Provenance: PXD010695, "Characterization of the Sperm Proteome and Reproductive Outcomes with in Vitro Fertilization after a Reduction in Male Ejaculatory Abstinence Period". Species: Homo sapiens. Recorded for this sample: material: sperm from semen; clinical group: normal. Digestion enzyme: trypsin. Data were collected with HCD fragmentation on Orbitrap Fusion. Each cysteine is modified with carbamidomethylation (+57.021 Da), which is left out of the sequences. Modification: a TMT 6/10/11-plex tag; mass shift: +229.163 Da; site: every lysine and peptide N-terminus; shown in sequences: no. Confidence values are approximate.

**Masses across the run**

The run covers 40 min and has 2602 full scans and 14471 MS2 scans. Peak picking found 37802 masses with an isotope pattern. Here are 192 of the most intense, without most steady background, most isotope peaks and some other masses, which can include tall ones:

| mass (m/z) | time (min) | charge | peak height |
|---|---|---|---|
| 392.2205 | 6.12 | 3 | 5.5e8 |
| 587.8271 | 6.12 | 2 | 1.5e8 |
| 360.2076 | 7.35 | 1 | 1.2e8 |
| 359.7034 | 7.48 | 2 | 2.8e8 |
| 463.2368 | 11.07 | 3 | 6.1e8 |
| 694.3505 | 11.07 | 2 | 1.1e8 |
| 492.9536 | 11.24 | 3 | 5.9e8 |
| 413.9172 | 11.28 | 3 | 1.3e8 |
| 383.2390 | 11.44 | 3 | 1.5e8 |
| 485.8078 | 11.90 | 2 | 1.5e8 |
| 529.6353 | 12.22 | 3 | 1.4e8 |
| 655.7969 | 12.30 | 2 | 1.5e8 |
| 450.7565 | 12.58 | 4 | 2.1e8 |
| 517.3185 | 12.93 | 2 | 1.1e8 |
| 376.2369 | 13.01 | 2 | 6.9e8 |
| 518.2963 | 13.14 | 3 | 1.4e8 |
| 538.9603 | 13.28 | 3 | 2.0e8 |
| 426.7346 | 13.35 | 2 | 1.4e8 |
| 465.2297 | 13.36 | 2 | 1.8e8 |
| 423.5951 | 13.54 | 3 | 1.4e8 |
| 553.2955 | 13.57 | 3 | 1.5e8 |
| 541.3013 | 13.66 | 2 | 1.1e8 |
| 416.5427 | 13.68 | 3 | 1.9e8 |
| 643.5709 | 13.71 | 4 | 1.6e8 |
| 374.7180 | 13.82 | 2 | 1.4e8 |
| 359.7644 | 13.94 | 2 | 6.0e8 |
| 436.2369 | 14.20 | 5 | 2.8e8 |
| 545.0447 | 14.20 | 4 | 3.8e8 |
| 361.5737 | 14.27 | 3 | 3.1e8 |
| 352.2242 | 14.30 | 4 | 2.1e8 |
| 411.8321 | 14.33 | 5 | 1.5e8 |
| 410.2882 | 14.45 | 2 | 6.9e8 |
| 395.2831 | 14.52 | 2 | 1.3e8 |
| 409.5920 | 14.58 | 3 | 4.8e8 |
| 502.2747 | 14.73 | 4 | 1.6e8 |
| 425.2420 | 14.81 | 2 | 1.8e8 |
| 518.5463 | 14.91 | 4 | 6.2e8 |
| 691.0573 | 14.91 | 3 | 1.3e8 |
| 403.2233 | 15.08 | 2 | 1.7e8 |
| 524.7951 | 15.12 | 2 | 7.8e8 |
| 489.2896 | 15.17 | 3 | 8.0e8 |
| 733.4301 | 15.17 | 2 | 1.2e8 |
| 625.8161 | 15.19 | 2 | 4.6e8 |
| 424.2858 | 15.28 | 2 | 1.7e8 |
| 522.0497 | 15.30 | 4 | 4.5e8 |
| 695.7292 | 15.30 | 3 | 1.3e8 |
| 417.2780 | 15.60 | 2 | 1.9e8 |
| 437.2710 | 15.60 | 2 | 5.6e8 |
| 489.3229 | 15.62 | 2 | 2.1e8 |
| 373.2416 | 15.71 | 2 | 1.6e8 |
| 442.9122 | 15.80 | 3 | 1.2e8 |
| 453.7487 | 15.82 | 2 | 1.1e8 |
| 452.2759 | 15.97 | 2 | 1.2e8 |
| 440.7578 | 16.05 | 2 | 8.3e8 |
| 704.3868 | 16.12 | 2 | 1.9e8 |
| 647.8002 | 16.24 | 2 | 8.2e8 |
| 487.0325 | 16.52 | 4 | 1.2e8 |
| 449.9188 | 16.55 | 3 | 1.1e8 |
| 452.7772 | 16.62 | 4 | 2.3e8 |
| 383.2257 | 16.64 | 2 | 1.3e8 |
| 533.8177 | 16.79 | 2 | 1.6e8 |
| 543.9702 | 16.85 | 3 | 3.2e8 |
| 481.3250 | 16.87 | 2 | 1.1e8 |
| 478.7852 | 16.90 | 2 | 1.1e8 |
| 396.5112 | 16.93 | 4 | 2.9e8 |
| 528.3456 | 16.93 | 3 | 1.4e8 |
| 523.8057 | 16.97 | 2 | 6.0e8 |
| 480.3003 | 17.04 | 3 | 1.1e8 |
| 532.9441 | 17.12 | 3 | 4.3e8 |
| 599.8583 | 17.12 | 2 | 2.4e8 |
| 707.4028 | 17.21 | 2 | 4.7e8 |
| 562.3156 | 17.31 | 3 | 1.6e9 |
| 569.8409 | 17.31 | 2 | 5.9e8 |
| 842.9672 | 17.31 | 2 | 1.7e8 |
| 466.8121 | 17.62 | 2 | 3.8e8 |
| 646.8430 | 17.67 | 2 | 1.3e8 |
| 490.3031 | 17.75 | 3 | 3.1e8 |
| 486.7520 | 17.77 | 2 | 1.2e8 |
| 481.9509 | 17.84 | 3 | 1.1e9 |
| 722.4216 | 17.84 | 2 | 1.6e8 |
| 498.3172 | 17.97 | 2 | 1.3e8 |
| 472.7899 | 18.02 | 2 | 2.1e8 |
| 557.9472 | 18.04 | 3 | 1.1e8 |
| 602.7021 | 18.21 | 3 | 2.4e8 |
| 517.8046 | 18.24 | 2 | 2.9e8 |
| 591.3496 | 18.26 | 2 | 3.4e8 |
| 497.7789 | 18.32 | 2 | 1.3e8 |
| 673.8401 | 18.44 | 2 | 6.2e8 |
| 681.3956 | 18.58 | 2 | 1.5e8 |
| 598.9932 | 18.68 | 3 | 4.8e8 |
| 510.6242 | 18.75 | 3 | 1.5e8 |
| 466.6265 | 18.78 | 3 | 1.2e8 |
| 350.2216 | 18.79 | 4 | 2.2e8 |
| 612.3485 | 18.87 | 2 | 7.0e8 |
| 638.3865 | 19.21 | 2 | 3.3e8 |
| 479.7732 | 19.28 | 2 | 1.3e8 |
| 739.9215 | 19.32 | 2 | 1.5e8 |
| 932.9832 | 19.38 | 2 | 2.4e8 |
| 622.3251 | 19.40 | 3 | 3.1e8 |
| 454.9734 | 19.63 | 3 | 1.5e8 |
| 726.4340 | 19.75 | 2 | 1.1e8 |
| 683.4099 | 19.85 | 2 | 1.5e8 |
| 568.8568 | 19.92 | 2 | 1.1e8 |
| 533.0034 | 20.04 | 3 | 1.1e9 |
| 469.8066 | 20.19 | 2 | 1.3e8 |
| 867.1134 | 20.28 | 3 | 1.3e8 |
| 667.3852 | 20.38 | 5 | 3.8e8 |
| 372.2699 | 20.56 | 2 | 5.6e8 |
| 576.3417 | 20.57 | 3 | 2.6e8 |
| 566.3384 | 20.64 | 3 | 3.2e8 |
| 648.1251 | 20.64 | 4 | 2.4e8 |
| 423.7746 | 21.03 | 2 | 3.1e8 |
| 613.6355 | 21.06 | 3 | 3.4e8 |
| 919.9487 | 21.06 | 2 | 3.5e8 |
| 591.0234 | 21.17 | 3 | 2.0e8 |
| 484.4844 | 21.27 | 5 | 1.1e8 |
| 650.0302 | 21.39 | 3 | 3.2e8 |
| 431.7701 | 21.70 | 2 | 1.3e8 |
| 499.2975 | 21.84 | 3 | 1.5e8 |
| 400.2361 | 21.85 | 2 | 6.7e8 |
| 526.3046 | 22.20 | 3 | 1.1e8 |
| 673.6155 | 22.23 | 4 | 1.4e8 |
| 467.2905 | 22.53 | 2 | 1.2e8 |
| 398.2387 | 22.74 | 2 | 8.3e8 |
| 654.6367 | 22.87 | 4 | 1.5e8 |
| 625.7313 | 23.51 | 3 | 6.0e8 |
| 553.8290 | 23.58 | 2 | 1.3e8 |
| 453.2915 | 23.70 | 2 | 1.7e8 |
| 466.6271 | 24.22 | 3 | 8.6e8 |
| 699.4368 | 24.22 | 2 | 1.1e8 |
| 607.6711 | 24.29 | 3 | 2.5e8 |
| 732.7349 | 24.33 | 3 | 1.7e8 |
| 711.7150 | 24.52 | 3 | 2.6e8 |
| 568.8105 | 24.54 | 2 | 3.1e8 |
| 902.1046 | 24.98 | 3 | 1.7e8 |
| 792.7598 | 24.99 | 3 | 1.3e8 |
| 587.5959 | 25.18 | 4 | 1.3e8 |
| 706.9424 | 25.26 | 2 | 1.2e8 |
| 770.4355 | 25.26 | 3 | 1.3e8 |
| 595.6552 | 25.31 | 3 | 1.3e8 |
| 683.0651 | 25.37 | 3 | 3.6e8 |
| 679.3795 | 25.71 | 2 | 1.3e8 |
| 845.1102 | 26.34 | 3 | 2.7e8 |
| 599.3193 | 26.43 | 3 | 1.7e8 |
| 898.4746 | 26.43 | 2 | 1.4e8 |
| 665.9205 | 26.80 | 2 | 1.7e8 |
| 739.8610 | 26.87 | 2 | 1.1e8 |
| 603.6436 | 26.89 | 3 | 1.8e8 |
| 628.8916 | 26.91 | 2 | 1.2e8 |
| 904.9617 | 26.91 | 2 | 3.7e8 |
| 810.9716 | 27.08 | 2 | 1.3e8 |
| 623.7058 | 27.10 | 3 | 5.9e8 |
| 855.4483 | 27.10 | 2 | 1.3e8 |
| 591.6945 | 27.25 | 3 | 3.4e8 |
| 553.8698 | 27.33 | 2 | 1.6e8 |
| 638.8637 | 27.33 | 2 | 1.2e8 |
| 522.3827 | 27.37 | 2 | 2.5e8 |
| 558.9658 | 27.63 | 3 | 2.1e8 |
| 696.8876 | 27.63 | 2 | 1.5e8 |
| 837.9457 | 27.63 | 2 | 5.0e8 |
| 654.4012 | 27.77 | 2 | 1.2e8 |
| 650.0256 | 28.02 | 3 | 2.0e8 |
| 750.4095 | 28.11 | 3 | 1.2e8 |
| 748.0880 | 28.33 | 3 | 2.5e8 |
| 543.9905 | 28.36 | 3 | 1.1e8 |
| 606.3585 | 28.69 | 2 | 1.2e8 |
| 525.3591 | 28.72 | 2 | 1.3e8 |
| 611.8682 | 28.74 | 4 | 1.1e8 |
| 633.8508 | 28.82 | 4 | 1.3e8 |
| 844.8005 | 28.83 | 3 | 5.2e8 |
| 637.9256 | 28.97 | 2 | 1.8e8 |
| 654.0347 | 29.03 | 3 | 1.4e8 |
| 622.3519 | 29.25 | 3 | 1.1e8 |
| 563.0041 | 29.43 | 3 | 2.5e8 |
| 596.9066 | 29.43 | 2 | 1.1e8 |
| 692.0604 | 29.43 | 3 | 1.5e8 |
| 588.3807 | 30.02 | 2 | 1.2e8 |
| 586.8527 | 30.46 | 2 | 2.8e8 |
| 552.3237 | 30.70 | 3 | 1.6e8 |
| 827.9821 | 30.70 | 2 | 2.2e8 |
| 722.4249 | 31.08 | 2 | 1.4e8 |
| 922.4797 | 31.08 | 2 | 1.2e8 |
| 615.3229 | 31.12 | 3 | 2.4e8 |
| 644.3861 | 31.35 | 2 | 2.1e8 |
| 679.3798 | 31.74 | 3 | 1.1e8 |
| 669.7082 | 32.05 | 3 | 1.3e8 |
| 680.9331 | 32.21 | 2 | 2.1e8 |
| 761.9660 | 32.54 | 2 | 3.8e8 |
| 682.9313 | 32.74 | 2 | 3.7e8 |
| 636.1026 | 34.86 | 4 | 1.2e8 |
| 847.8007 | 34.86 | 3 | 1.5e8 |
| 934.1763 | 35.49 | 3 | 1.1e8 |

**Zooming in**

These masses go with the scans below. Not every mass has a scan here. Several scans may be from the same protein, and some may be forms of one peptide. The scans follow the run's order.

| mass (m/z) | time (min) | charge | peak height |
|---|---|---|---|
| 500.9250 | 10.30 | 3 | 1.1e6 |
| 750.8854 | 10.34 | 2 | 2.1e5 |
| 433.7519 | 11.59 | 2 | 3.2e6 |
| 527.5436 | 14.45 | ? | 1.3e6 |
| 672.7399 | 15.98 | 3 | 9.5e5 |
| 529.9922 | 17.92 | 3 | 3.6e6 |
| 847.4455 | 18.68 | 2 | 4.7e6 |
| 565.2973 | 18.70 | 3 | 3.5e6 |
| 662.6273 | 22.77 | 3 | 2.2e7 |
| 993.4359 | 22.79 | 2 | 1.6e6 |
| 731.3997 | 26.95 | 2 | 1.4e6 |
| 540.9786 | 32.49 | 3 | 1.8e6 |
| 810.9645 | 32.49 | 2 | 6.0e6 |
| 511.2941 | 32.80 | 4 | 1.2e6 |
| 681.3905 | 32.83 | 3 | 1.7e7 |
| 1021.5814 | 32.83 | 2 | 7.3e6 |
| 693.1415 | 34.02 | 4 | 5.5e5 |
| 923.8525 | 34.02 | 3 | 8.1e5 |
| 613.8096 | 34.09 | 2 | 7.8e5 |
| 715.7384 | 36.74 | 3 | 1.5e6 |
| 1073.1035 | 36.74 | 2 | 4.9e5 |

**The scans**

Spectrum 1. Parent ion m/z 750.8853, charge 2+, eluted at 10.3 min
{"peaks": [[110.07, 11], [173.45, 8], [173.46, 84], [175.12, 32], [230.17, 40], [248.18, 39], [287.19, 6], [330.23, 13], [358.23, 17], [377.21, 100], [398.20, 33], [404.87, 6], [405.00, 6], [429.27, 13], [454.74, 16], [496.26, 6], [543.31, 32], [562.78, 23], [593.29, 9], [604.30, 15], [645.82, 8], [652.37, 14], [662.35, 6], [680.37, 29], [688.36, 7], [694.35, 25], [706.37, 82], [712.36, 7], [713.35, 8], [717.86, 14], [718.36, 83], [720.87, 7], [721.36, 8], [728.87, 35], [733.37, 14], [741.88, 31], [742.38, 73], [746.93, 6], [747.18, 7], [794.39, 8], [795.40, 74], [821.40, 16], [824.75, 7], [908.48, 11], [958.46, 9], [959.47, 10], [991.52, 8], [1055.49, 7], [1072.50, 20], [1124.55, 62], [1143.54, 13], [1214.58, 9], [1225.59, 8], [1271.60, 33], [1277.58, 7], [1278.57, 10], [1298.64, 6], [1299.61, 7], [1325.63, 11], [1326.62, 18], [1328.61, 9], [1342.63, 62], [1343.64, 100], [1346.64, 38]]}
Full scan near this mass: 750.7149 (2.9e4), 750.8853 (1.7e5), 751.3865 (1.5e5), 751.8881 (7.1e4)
Identified fragments: y1 = 175.12, y3 = 377.21, y5 = 593.29, y6 = 706.37, y7 = 821.40, y8 = 958.46, y9 = 1072.50, y10 = 1143.54, y11 = 1214.58, b1 = 287.19, b2 = 358.23, b3 = 429.27, b4 = 543.31, b5 = 680.37, b6 = 795.40, b6^2 = 398.20, b7 = 908.48, b7^2 = 454.74, b9 = 1124.55, b9^2 = 562.78, b10 = 1225.59, y6-H2O = 688.36, y9-NH3 = 1055.49, b8-H2O = 991.52, b8-H2O^2 = 496.26, b10-H2O^2 = 604.30, a2 = 330.23, a5 = 652.37, parent-H2O^2 = 741.88, parent-NH3^2 = 742.38, imm H = 110.07, intact tag = 230.17, y8 isotope = 959.47
Best candidate: GAANHDLTDTTR
Assignment confidence: near certain
Source protein: DISP complex protein LRCH3 (LRCH3, Q96II8)

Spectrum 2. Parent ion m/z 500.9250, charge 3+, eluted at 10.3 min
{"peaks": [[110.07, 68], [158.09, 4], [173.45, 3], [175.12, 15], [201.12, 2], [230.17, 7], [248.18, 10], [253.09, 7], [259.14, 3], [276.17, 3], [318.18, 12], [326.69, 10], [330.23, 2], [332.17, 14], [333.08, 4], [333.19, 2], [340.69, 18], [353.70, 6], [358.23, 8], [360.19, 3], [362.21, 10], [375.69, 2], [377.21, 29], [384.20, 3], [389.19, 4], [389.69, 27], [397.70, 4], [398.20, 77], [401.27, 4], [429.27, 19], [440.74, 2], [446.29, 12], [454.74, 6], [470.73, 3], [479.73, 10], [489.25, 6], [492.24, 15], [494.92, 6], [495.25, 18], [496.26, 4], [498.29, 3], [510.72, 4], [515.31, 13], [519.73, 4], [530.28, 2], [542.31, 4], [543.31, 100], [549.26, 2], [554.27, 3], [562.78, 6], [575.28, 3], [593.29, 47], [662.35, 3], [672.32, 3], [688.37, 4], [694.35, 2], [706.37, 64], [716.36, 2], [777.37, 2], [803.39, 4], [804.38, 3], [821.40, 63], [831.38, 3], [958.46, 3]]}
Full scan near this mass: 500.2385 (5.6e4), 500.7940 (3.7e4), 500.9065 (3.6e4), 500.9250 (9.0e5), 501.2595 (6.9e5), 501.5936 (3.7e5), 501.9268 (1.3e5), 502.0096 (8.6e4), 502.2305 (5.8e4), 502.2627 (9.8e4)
Same neutral mass as scan 1, in a different charge state and at about the same time. The peaks in common include scan 1's b7^2, b9^2, y1, y3, y5, y6, y7 and y8.
Identified fragments: y1 = 175.12, y2 = 276.17, y3 = 377.21, y4 = 492.24, y5 = 593.29, y6 = 706.37, y7 = 821.40, y8 = 958.46, y8^2 = 479.73, b2 = 358.23, b3 = 429.27, b4 = 543.31, b5^2 = 340.69, b6^2 = 398.20, b7^2 = 454.74, b9^2 = 562.78, y1-NH3 = 158.09, y2-NH3 = 259.14, y3-NH3 = 360.19, y5-H2O = 575.28, y6-H2O = 688.37, y7-H2O = 803.39, y7-NH3 = 804.38, y8-H2O^2 = 470.73, b5-NH3^2 = 332.17, b6-H2O^2 = 389.19, b6-NH3^2 = 389.69, b8-H2O^2 = 496.26, b9-NH3^2 = 554.27, a2 = 330.23, a3 = 401.27, a4 = 515.31, parent-H2O^3 = 494.92, parent-NH3^3 = 495.25, int. HD = 253.09, imm H = 110.07, intact tag = 230.17
Best candidate: GAANHDLTDTTR
Assignment confidence: near certain
Source protein: DISP complex protein LRCH3 (LRCH3, Q96II8)

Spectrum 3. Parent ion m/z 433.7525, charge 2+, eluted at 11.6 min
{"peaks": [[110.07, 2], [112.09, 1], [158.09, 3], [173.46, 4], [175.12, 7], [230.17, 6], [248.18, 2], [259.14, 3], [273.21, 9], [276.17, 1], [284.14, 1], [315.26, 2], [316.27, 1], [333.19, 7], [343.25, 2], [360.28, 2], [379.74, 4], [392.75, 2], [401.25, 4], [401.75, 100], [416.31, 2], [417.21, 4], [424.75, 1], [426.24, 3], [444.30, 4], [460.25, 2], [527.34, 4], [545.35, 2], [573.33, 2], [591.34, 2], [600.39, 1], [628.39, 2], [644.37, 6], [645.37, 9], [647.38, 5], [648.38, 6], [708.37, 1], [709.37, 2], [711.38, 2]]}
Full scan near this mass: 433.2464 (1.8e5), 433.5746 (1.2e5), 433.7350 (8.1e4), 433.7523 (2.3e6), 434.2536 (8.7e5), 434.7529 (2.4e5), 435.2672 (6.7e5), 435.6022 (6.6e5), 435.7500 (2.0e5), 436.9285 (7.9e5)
Identified fragments: nothing assigned
Best candidate: not identified

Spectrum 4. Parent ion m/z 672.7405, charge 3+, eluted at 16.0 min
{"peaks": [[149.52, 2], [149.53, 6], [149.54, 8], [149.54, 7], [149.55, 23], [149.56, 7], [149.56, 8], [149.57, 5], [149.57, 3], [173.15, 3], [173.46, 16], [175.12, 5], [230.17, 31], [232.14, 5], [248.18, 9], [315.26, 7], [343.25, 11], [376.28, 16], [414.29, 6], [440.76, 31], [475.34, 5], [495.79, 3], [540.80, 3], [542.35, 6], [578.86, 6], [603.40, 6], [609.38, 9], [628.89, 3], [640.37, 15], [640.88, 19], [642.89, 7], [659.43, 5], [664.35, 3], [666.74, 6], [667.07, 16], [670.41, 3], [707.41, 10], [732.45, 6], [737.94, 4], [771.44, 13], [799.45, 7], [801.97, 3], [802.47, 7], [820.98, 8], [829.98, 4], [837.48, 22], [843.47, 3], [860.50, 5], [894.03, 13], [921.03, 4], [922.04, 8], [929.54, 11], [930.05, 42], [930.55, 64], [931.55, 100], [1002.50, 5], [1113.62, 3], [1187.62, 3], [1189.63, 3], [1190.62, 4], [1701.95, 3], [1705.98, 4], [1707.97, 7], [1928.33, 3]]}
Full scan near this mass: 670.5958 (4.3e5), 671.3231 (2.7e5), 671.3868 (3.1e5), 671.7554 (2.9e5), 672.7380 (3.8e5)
Identified fragments: y1 = 376.28, y2 = 475.34, y3 = 603.40, y4 = 732.45, y5 = 860.50, y6^2 = 609.38, y8^2 = 737.94, y9^2 = 801.97, y10^2 = 837.48, b1 = 343.25, b2 = 414.29, b3 = 542.35, b4 = 670.41, b5 = 799.45, b6^2 = 578.86, b7^2 = 642.89, b8^2 = 707.41, b9^2 = 771.44, b10^2 = 820.98, y5-NH3 = 843.47, a1 = 315.26, parent-H2O^3 = 666.74, parent-NH3^3 = 667.07, intact tag = 230.17
Best candidate: LAQQEKQEQVK
Assignment confidence: near certain
Source protein: MICOS complex subunit MIC60 (IMMT, Q16891)

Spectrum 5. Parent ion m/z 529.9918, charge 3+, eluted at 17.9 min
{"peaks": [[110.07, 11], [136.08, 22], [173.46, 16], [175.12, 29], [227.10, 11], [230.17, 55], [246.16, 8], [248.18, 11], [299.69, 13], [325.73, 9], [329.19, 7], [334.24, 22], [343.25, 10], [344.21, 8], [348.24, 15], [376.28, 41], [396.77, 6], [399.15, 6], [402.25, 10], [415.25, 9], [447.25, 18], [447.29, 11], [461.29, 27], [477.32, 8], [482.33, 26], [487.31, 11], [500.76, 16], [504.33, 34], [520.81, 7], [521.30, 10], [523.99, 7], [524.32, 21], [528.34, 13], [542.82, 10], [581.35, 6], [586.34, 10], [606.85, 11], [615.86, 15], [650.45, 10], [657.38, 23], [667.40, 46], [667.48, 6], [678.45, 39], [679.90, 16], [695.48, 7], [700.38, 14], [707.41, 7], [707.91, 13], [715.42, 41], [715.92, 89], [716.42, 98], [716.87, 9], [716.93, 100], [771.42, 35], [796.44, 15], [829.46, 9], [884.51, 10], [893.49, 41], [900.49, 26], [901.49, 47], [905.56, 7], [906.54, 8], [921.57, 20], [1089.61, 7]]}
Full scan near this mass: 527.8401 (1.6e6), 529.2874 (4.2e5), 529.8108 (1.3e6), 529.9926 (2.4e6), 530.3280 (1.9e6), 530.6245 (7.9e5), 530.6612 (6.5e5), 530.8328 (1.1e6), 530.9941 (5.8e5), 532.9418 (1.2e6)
Identified fragments: y1 = 376.28, y2 = 504.33, y3 = 667.40, y4 = 796.44, y5 = 893.49, y5^2 = 447.25, y7 = 1089.61, b1 = 343.25, b4 = 695.48, b4^2 = 348.24, b5^2 = 396.77, b6 = 921.57, b6^2 = 461.29, b7^2 = 542.82, b8^2 = 606.85, y2-NH3 = 487.31, b2-NH3 = 482.33, b4-NH3 = 678.45, a4 = 667.48, parent-H2O^3 = 523.99, parent-NH3^3 = 524.32, imm Y = 136.08, intact tag = 230.17
Best candidate: IRPVPEYQK
Assignment confidence: near certain
Source protein: Alkyldihydroxyacetonephosphate synthase, peroxisomal (AGPS, O00116)

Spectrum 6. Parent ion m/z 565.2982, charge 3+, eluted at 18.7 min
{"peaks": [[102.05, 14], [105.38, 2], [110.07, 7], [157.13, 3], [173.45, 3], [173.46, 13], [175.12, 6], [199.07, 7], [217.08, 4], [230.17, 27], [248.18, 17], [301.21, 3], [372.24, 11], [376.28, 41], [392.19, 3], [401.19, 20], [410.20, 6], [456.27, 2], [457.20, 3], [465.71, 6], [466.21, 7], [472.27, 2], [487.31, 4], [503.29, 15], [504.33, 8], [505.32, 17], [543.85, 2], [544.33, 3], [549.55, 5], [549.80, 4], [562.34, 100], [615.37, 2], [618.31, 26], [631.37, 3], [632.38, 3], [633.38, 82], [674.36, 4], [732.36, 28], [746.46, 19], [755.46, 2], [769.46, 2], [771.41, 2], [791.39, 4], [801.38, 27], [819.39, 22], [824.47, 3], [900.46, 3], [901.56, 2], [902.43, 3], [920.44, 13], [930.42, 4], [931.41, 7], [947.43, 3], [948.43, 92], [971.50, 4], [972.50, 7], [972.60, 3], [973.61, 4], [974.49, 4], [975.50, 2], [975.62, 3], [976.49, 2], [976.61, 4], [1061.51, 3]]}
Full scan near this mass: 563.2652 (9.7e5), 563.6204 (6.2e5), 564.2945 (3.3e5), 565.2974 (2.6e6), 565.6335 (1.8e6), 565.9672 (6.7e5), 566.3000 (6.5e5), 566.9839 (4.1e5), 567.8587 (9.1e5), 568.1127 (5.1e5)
Identified fragments: y1 = 376.28, y2 = 505.32, y3 = 562.34, y4 = 633.38, y5 = 746.46, b1 = 301.21, b2 = 372.24, b3 = 503.29, b4 = 618.31, b5 = 732.36, b6 = 819.39, b7 = 948.43, b8 = 1061.51, y2-H2O = 487.31, y3-H2O = 544.33, y4-H2O = 615.37, b6-H2O = 801.38, b7-H2O = 930.42, b7-NH3 = 931.41, a6 = 791.39, a7 = 920.44, int. SE-H2O = 199.07, int. SE = 217.08, imm E = 102.05, intact tag = 230.17
Best candidate: AAMDNSEIAGEK
Assignment confidence: near certain
Source protein: MICOS complex subunit MIC60 (IMMT, Q16891)

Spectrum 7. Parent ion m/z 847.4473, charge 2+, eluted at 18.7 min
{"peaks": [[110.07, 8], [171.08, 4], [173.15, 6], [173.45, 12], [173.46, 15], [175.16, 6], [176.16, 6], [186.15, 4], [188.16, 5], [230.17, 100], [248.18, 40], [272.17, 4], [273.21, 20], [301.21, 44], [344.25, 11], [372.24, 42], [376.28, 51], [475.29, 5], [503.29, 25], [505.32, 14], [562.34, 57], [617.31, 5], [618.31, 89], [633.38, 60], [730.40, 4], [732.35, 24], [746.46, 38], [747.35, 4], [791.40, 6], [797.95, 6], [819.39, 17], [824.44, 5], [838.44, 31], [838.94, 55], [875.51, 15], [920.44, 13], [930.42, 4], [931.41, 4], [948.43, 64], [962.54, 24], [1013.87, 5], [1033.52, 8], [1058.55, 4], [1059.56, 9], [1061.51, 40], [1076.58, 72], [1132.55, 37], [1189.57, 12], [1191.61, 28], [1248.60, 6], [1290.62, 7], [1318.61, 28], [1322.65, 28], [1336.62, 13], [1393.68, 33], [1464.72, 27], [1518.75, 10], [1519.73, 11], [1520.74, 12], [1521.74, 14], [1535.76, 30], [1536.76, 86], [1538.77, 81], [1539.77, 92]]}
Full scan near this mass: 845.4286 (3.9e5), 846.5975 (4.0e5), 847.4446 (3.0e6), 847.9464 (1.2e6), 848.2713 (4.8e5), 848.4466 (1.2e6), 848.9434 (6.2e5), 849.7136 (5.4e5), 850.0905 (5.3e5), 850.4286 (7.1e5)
Same neutral mass as scan 6, in a different charge state and at about the same time. The peaks in common include that scan's b6, b7, b8, y1, y2, y3, y4 and y5.
Identified fragments: y1 = 376.28, y2 = 505.32, y3 = 562.34, y4 = 633.38, y5 = 746.46, y6 = 875.51, y7 = 962.54, y8 = 1076.58, y9 = 1191.61, y10 = 1322.65, y11 = 1393.68, b1 = 301.21, b2 = 372.24, b3 = 503.29, b4 = 618.31, b5 = 732.35, b6 = 819.39, b7 = 948.43, b8 = 1061.51, b9 = 1132.55, b10 = 1189.57, b11 = 1318.61, y8-NH3 = 1059.56, b7-H2O = 930.42, a1 = 273.21, a2 = 344.25, a3 = 475.29, a6 = 791.40, a7 = 920.44, a8 = 1033.52, a11 = 1290.62, parent-H2O^2 = 838.44, parent-NH3^2 = 838.94, intact tag = 230.17
Best candidate: AAMDNSEIAGEK
Assignment confidence: near certain
Source protein: MICOS complex subunit MIC60 (IMMT, Q16891)

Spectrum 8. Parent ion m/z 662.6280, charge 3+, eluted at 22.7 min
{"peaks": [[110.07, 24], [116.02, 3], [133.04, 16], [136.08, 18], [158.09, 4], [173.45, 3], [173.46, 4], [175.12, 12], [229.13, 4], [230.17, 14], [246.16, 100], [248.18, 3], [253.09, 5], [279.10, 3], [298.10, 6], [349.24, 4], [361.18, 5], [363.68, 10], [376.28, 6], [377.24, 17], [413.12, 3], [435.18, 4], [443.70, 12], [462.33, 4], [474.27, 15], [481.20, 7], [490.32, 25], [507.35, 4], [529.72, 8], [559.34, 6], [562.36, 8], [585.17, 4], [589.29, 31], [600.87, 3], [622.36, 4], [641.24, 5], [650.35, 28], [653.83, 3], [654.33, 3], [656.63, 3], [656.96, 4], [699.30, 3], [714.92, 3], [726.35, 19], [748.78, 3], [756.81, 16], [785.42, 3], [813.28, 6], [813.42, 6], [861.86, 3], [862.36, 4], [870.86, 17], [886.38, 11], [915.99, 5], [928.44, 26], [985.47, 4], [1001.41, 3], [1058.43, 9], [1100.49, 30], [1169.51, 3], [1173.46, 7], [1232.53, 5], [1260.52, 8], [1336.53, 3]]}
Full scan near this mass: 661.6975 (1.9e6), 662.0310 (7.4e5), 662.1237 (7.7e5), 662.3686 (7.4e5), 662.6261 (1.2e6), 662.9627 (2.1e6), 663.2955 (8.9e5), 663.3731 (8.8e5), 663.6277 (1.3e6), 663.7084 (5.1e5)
Identified fragments: y1 = 175.12, y2 = 246.16, y3 = 361.18, y4 = 474.27, y5 = 589.29, y6 = 726.35, y6^2 = 363.68, y7 = 886.38, y7^2 = 443.70, y8 = 1001.41, y9 = 1058.43, y9^2 = 529.72, y10 = 1173.46, y11 = 1336.53, y12^2 = 748.78, b1 = 377.24, b2 = 490.32, b3 = 650.35, b4 = 813.42, b5 = 928.44, b6 = 985.47, b7 = 1100.49, b8 = 1260.52, b9^2 = 699.30, b10^2 = 756.81, b12^2 = 870.86, y1-NH3 = 158.09, y2-NH3 = 229.13, y7-NH3^2 = 435.18, b12-H2O^2 = 861.86, a1 = 349.24, a2 = 462.33, a3 = 622.36, a4 = 785.42, a8 = 1232.53, parent-H2O^3 = 656.63, parent-NH3^3 = 656.96, int. HD = 253.09, int. YD = 279.10, int. CH = 298.10, int. DCH = 413.12, int. HDLD = 481.20, imm H = 110.07, imm C(cam) = 133.04, imm Y = 136.08, intact tag = 230.17, b12-H2O^2 isotope = 862.36
Best candidate: FICYDGDCHDLDAR
Assignment confidence: near certain
Source protein: Disintegrin and metalloproteinase domain-containing protein 32 (ADAM32, Q8TC27)

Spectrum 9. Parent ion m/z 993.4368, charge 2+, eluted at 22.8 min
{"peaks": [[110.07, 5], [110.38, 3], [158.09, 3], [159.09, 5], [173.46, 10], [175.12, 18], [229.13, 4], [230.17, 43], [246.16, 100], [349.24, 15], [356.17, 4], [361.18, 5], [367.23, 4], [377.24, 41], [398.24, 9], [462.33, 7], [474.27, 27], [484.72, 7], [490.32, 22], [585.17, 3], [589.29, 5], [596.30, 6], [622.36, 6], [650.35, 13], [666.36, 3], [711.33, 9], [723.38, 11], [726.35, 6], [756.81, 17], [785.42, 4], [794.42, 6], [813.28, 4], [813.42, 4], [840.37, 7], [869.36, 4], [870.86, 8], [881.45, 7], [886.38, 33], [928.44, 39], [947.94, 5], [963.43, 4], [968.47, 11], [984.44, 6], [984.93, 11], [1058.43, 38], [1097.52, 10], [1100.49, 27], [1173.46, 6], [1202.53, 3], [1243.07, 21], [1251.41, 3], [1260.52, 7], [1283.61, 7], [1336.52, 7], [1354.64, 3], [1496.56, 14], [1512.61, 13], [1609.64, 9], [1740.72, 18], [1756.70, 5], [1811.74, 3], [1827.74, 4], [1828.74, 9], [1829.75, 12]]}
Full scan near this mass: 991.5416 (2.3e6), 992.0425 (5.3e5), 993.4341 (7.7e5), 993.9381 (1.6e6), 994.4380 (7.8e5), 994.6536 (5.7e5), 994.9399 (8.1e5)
Same neutral mass as scan 8, at another charge and at about the same time. Shared peaks include that scan's y3, y4, y5, y6, y7, y9, y10 and y11.
Identified fragments: y1 = 175.12, y2 = 246.16, y3 = 361.18, y4 = 474.27, y5 = 589.29, y6 = 726.35, y7 = 886.38, y9 = 1058.43, y10 = 1173.46, y11 = 1336.52, y12 = 1496.56, y13 = 1609.64, b1 = 377.24, b2 = 490.32, b3 = 650.35, b4 = 813.42, b5 = 928.44, b7 = 1100.49, b8 = 1260.52, b10 = 1512.61, b10^2 = 756.81, b12 = 1740.72, b12^2 = 870.86, b13 = 1811.74, y1-NH3 = 158.09, y2-NH3 = 229.13, y7-NH3 = 869.36, a1 = 349.24, a2 = 462.33, a3 = 622.36, a4 = 785.42, parent-H2O^2 = 984.44, parent-NH3^2 = 984.93, imm H = 110.07, intact tag = 230.17
Best candidate: FICYDGDCHDLDAR
Assignment confidence: near certain
Source protein: Disintegrin and metalloproteinase domain-containing protein 32 (ADAM32, Q8TC27)

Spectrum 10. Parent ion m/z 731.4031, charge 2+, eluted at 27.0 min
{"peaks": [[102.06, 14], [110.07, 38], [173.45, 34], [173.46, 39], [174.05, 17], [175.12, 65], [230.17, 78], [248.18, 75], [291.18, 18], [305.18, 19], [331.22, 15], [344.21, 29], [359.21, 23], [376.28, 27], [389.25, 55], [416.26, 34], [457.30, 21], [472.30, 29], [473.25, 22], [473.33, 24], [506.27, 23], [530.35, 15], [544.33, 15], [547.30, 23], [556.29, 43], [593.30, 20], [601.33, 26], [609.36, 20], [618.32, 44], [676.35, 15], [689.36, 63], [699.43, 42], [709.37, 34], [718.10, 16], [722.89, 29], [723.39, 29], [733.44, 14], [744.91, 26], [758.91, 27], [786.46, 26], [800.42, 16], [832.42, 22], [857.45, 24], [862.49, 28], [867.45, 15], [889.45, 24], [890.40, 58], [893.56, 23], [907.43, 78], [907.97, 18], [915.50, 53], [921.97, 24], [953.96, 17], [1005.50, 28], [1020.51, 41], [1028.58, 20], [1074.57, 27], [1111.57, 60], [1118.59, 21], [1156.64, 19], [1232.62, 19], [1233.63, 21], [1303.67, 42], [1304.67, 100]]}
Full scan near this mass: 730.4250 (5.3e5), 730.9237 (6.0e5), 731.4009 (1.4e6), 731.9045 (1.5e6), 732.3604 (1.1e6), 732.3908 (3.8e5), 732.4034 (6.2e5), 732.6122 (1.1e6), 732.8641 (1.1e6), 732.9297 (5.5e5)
Identified fragments: y1 = 175.12, y4 = 547.30, y5 = 676.35, y8 = 1005.50, y9 = 1118.59, b1 = 344.21, b2 = 457.30, b3 = 544.33, b5 = 786.46, b6 = 915.50, b7 = 1028.58, b8 = 1156.64, parent-NH3^2 = 722.89, imm E = 102.06, intact tag = 230.17, parent-NH3^2 isotope = 723.39
Best candidate: NLSLEELQMR
Assignment confidence: near certain
Source protein: Serine/threonine-protein kinase 3 (STK3, Q13188)

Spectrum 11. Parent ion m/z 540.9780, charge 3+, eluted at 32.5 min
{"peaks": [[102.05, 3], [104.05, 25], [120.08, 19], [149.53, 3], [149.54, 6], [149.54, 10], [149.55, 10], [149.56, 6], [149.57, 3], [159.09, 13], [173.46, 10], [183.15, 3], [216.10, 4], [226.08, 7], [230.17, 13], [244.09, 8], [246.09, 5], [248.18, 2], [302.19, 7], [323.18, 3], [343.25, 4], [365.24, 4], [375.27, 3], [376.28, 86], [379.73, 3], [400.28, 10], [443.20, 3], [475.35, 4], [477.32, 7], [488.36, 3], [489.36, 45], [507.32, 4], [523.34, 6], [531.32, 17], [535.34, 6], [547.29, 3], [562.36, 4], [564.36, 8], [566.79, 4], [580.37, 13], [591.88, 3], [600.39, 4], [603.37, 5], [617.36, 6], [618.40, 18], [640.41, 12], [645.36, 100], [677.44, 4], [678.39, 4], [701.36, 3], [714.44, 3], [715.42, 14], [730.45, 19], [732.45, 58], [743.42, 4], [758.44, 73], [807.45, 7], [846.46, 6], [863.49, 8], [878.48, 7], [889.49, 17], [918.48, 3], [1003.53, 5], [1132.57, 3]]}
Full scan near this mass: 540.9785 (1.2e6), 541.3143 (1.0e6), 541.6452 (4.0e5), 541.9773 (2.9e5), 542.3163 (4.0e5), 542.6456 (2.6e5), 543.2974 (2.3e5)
Identified fragments: y1 = 376.28, y2 = 489.36, y3 = 618.40, y4 = 732.45, y5 = 863.49, b1 = 343.25, b2 = 400.28, b3 = 531.32, b4 = 645.36, b5 = 758.44, b6 = 889.49, b7 = 1003.53, b8 = 1132.57, y3-H2O = 600.39, y4-H2O = 714.44, y4-NH3 = 715.42, y5-NH3 = 846.46, a4 = 617.36, a5 = 730.45, int. NE-CO = 216.10, int. NE-H2O = 226.08, int. NE = 244.09, int. MN = 246.09, imm E = 102.05, imm M = 104.05, intact tag = 230.17
Best candidate: LGMNLMNELK
Assignment confidence: near certain
Source protein: Tumor protein D53 (TPD52L1, Q16890)

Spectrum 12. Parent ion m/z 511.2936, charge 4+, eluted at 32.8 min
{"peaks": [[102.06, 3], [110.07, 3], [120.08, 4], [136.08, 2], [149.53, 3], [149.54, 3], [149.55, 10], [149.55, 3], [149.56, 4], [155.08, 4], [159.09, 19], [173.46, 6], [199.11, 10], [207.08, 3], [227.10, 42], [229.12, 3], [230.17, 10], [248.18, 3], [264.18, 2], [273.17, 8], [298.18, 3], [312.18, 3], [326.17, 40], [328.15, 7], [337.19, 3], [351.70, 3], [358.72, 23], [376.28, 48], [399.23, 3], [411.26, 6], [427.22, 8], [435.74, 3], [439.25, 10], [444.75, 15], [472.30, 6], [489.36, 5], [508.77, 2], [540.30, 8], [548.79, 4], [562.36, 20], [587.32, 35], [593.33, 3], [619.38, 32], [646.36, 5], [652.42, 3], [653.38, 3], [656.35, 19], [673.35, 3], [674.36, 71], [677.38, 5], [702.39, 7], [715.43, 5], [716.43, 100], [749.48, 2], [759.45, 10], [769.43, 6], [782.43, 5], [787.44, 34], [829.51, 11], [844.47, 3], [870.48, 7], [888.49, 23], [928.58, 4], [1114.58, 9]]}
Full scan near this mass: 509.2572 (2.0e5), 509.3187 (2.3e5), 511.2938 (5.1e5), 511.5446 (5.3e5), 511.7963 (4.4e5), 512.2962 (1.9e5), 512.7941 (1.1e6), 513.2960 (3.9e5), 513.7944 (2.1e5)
Identified fragments: y1 = 376.28, y2 = 562.36, y3 = 619.38, y4 = 716.43, y4^2 = 358.72, y5 = 829.51, y6 = 928.58, b2 = 472.30, b3 = 587.32, b4 = 674.36, b5 = 787.44, b6 = 888.49, b8 = 1114.58, y2-NH3^2 = 273.17, b4-H2O = 656.35, b5-H2O = 769.43, b6-H2O = 870.48, a4 = 646.36, a5 = 759.45, int. PG = 155.08, int. TP = 199.11, int. PE = 227.10, int. LD = 229.12, int. PEV = 326.17, int. TPE = 328.15, int. SITP = 399.23, int. TPEV = 427.22, int. PEVL = 439.25, int. PEVLPG = 593.33, imm E = 102.06, imm W = 159.09, intact tag = 230.17
Best candidate: ELDSITPEVLPGWK
Assignment confidence: near certain
Source protein: MICOS complex subunit MIC60 (IMMT, Q16891)

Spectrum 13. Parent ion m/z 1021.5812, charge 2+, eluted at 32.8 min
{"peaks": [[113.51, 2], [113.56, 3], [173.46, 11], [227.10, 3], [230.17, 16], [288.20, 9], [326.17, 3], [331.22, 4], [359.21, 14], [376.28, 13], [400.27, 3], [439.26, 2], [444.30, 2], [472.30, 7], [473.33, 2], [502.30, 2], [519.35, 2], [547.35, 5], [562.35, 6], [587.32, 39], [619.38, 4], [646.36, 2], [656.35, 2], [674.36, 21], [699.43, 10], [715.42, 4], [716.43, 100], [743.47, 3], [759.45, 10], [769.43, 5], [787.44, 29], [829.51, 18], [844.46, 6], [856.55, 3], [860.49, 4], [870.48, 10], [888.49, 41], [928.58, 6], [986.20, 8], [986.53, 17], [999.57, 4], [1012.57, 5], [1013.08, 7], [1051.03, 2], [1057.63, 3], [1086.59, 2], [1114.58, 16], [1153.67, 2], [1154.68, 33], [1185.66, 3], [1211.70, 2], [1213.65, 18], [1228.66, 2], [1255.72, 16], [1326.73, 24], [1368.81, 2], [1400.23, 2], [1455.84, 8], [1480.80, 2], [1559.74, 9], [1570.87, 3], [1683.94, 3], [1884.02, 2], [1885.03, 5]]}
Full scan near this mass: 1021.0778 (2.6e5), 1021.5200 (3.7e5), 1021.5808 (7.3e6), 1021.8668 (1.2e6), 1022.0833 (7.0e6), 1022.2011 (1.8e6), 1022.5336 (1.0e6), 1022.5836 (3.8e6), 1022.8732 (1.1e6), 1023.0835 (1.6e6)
The same neutral mass as scan 12, in a different charge state and at about the same time. Recurring here: scan 12's b6, b8, y1, y2, y3, y4, y5 and y6.
Identified fragments: y1 = 376.28, y2 = 562.35, y3 = 619.38, y4 = 716.43, y5 = 829.51, y6 = 928.58, y7 = 1057.63, y8 = 1154.68, y9 = 1255.72, y10 = 1368.81, y11 = 1455.84, y12 = 1570.87, y13 = 1683.94, b1 = 359.21, b2 = 472.30, b3 = 587.32, b4 = 674.36, b5 = 787.44, b6 = 888.49, b8 = 1114.58, b9 = 1213.65, b10 = 1326.73, b12 = 1480.80, b4-H2O = 656.35, b5-H2O = 769.43, b6-H2O = 870.48, a1 = 331.22, a2 = 444.30, a4 = 646.36, a5 = 759.45, a6 = 860.49, a8 = 1086.59, a9 = 1185.66, parent-H2O^2 = 1012.57, int. PE = 227.10, int. PEV = 326.17, int. PEVL = 439.26, intact tag = 230.17, parent-H2O^2 isotope = 1013.08
Best candidate: ELDSITPEVLPGWK
Assignment confidence: near certain
Source protein: MICOS complex subunit MIC60 (IMMT, Q16891)

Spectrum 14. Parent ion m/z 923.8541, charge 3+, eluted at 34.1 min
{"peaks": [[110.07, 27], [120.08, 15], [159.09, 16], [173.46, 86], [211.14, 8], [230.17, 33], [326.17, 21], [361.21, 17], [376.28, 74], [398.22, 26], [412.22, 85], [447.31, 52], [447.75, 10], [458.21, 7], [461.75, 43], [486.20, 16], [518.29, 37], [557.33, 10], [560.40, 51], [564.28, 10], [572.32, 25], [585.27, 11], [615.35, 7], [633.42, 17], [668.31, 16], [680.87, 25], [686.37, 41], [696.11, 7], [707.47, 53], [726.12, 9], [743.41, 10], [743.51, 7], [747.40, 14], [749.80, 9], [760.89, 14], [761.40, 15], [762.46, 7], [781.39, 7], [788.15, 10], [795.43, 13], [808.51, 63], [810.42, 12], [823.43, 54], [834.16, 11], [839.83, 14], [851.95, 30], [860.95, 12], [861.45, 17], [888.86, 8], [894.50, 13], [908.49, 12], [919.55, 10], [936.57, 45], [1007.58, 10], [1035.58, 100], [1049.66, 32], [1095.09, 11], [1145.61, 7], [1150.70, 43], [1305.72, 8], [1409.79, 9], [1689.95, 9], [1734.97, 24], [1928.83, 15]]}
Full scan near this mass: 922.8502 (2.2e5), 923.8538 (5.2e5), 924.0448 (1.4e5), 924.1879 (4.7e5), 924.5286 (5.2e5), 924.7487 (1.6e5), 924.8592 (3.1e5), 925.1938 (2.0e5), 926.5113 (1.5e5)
Identified fragments: y1 = 376.28, y2 = 447.31, y3 = 560.40, y4 = 707.47, y5 = 808.51, y6 = 936.57, y7 = 1049.66, y8 = 1150.70, y10 = 1409.79, y13 = 1734.97, b4 = 572.32, b5 = 686.37, b6 = 823.43, b6^2 = 412.22, b7^2 = 461.75, b8 = 1035.58, b8^2 = 518.29, b11^2 = 680.87, b12^2 = 760.89, b13^2 = 810.42, b14^2 = 860.95, y6-NH3 = 919.55, b14-H2O^2 = 851.95, b15-H2O^2 = 908.49, a6 = 795.43, a8 = 1007.58, int. LP = 211.14, int. PLD = 326.17, int. PLDC = 486.20, int. PLDCV = 585.27, imm H = 110.07, imm F = 120.08, intact tag = 230.17, b12^2 isotope = 761.40, b14^2 isotope = 861.45
Best candidate: VGADNHVLPLDCVTLQTFLAK
Assignment confidence: near certain
Source protein: Glycogen debranching enzyme (AGL, P35573)

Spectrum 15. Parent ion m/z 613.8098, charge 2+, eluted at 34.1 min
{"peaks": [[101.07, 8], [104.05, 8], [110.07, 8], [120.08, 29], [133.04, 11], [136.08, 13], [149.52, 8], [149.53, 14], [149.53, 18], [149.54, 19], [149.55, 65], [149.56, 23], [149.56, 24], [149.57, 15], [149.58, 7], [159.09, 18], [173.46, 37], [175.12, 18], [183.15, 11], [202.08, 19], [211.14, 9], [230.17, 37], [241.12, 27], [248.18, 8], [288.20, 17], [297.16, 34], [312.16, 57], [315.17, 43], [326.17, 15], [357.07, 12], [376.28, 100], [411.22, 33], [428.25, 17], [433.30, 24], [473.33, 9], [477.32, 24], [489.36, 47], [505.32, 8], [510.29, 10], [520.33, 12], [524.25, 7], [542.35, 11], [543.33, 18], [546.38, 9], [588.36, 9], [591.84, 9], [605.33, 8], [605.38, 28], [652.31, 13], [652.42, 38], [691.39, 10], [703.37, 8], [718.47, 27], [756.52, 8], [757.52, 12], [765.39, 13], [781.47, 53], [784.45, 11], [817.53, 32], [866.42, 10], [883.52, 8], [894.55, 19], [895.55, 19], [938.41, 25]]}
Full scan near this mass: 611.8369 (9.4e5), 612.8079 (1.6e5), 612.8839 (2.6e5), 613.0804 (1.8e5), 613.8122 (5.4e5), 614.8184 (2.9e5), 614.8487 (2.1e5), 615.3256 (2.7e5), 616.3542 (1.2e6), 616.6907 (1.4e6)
Identified fragments: nothing assigned
Best candidate: no peptide assigned

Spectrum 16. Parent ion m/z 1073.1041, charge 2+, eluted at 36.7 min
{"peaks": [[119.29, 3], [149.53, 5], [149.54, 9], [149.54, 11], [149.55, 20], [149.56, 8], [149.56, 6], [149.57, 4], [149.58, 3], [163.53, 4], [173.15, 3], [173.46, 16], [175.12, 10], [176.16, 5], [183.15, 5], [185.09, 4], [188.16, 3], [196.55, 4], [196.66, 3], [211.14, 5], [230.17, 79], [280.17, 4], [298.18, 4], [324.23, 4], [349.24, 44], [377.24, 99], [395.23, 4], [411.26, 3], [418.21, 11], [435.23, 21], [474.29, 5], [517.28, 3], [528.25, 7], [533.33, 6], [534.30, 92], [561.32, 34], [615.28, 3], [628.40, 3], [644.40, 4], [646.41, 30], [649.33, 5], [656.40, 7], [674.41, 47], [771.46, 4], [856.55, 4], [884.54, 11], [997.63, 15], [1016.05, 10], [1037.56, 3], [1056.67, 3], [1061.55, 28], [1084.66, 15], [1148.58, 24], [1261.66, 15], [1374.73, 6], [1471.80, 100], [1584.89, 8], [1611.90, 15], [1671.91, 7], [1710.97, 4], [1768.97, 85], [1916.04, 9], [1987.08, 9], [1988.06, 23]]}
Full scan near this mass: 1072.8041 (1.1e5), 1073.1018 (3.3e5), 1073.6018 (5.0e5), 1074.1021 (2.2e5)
Identified fragments: y1 = 175.12, y3 = 435.23, y4 = 534.30, y5 = 649.33, y9 = 1061.55, y10 = 1148.58, y11 = 1261.66, y13 = 1471.80, y14 = 1584.89, y15 = 1671.91, y16 = 1768.97, b1 = 377.24, b2 = 474.29, b3 = 561.32, b4 = 674.41, b5 = 771.46, b6 = 884.54, b7 = 997.63, b8 = 1084.66, b13 = 1611.90, b14 = 1710.97, y3-NH3 = 418.21, y4-NH3 = 517.28, b4-H2O = 656.40, a1 = 349.24, a3 = 533.33, a4 = 646.41, a6 = 856.55, a8 = 1056.67, int. LP-CO = 183.15, int. PS = 185.09, int. LP = 211.14, int. PSL-H2O = 280.17, int. PSL = 298.18, int. LPI = 324.23, int. PSLP = 395.23, int. SLPI = 411.26, int. PALMD = 528.25, intact tag = 230.17
Best candidate: FPSLPILSPALMDVPYR
Assignment confidence: near certain
Source protein: Glycogen debranching enzyme (AGL, P35573)

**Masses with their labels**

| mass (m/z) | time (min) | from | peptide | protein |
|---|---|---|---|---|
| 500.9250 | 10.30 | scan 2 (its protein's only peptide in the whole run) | GAANHDLTDTTR | LRCH3 (rests on one peptide) |
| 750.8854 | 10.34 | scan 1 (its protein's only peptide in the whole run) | GAANHDLTDTTR | LRCH3 (rests on one peptide) |
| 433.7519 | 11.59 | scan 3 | unlabelled | - |
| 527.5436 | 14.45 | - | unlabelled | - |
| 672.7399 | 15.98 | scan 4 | LAQQEKQEQVK | IMMT |
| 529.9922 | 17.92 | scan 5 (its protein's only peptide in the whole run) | IRPVPEYQK | AGPS (rests on one peptide) |
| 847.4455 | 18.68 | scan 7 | AAMDNSEIAGEK | IMMT |
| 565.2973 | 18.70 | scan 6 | AAMDNSEIAGEK | IMMT |
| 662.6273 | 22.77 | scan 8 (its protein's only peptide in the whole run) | FICYDGDCHDLDAR | ADAM32 (rests on one peptide) |
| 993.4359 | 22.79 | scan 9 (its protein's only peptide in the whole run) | FICYDGDCHDLDAR | ADAM32 (rests on one peptide) |
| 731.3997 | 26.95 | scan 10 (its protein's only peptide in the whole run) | NLSLEELQMR | STK3 (rests on one peptide) |
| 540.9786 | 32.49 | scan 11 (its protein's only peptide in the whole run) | LGMNLMNELK | TPD52L1 (rests on one peptide) |
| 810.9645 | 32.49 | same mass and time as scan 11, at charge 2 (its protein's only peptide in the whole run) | LGMNLMNELK | TPD52L1 (rests on one peptide) |
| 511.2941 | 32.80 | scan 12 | ELDSITPEVLPGWK | IMMT |
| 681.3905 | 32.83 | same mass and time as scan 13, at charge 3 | ELDSITPEVLPGWK | IMMT |
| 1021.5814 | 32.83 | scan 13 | ELDSITPEVLPGWK | IMMT |
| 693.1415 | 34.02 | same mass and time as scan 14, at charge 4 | VGADNHVLPLDCVTLQTFLAK | AGL |
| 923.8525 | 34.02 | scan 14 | VGADNHVLPLDCVTLQTFLAK | AGL |
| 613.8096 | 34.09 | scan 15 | unlabelled | - |
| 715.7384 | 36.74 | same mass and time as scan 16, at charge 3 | FPSLPILSPALMDVPYR | AGL |
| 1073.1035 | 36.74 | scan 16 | FPSLPILSPALMDVPYR | AGL |

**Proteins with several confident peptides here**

- Scans 4, 6, 7, 12 and 13: 3 peptides of MICOS complex subunit MIC60 (IMMT, Q16891). These scans cover residues 206-216, 258-269 and 372-385 of its 758 residues.
- Scans 14 and 16: 2 peptides of Glycogen debranching enzyme (AGL, P35573). These scans cover residues 115-135 and 1053-1069 of its 1532 residues.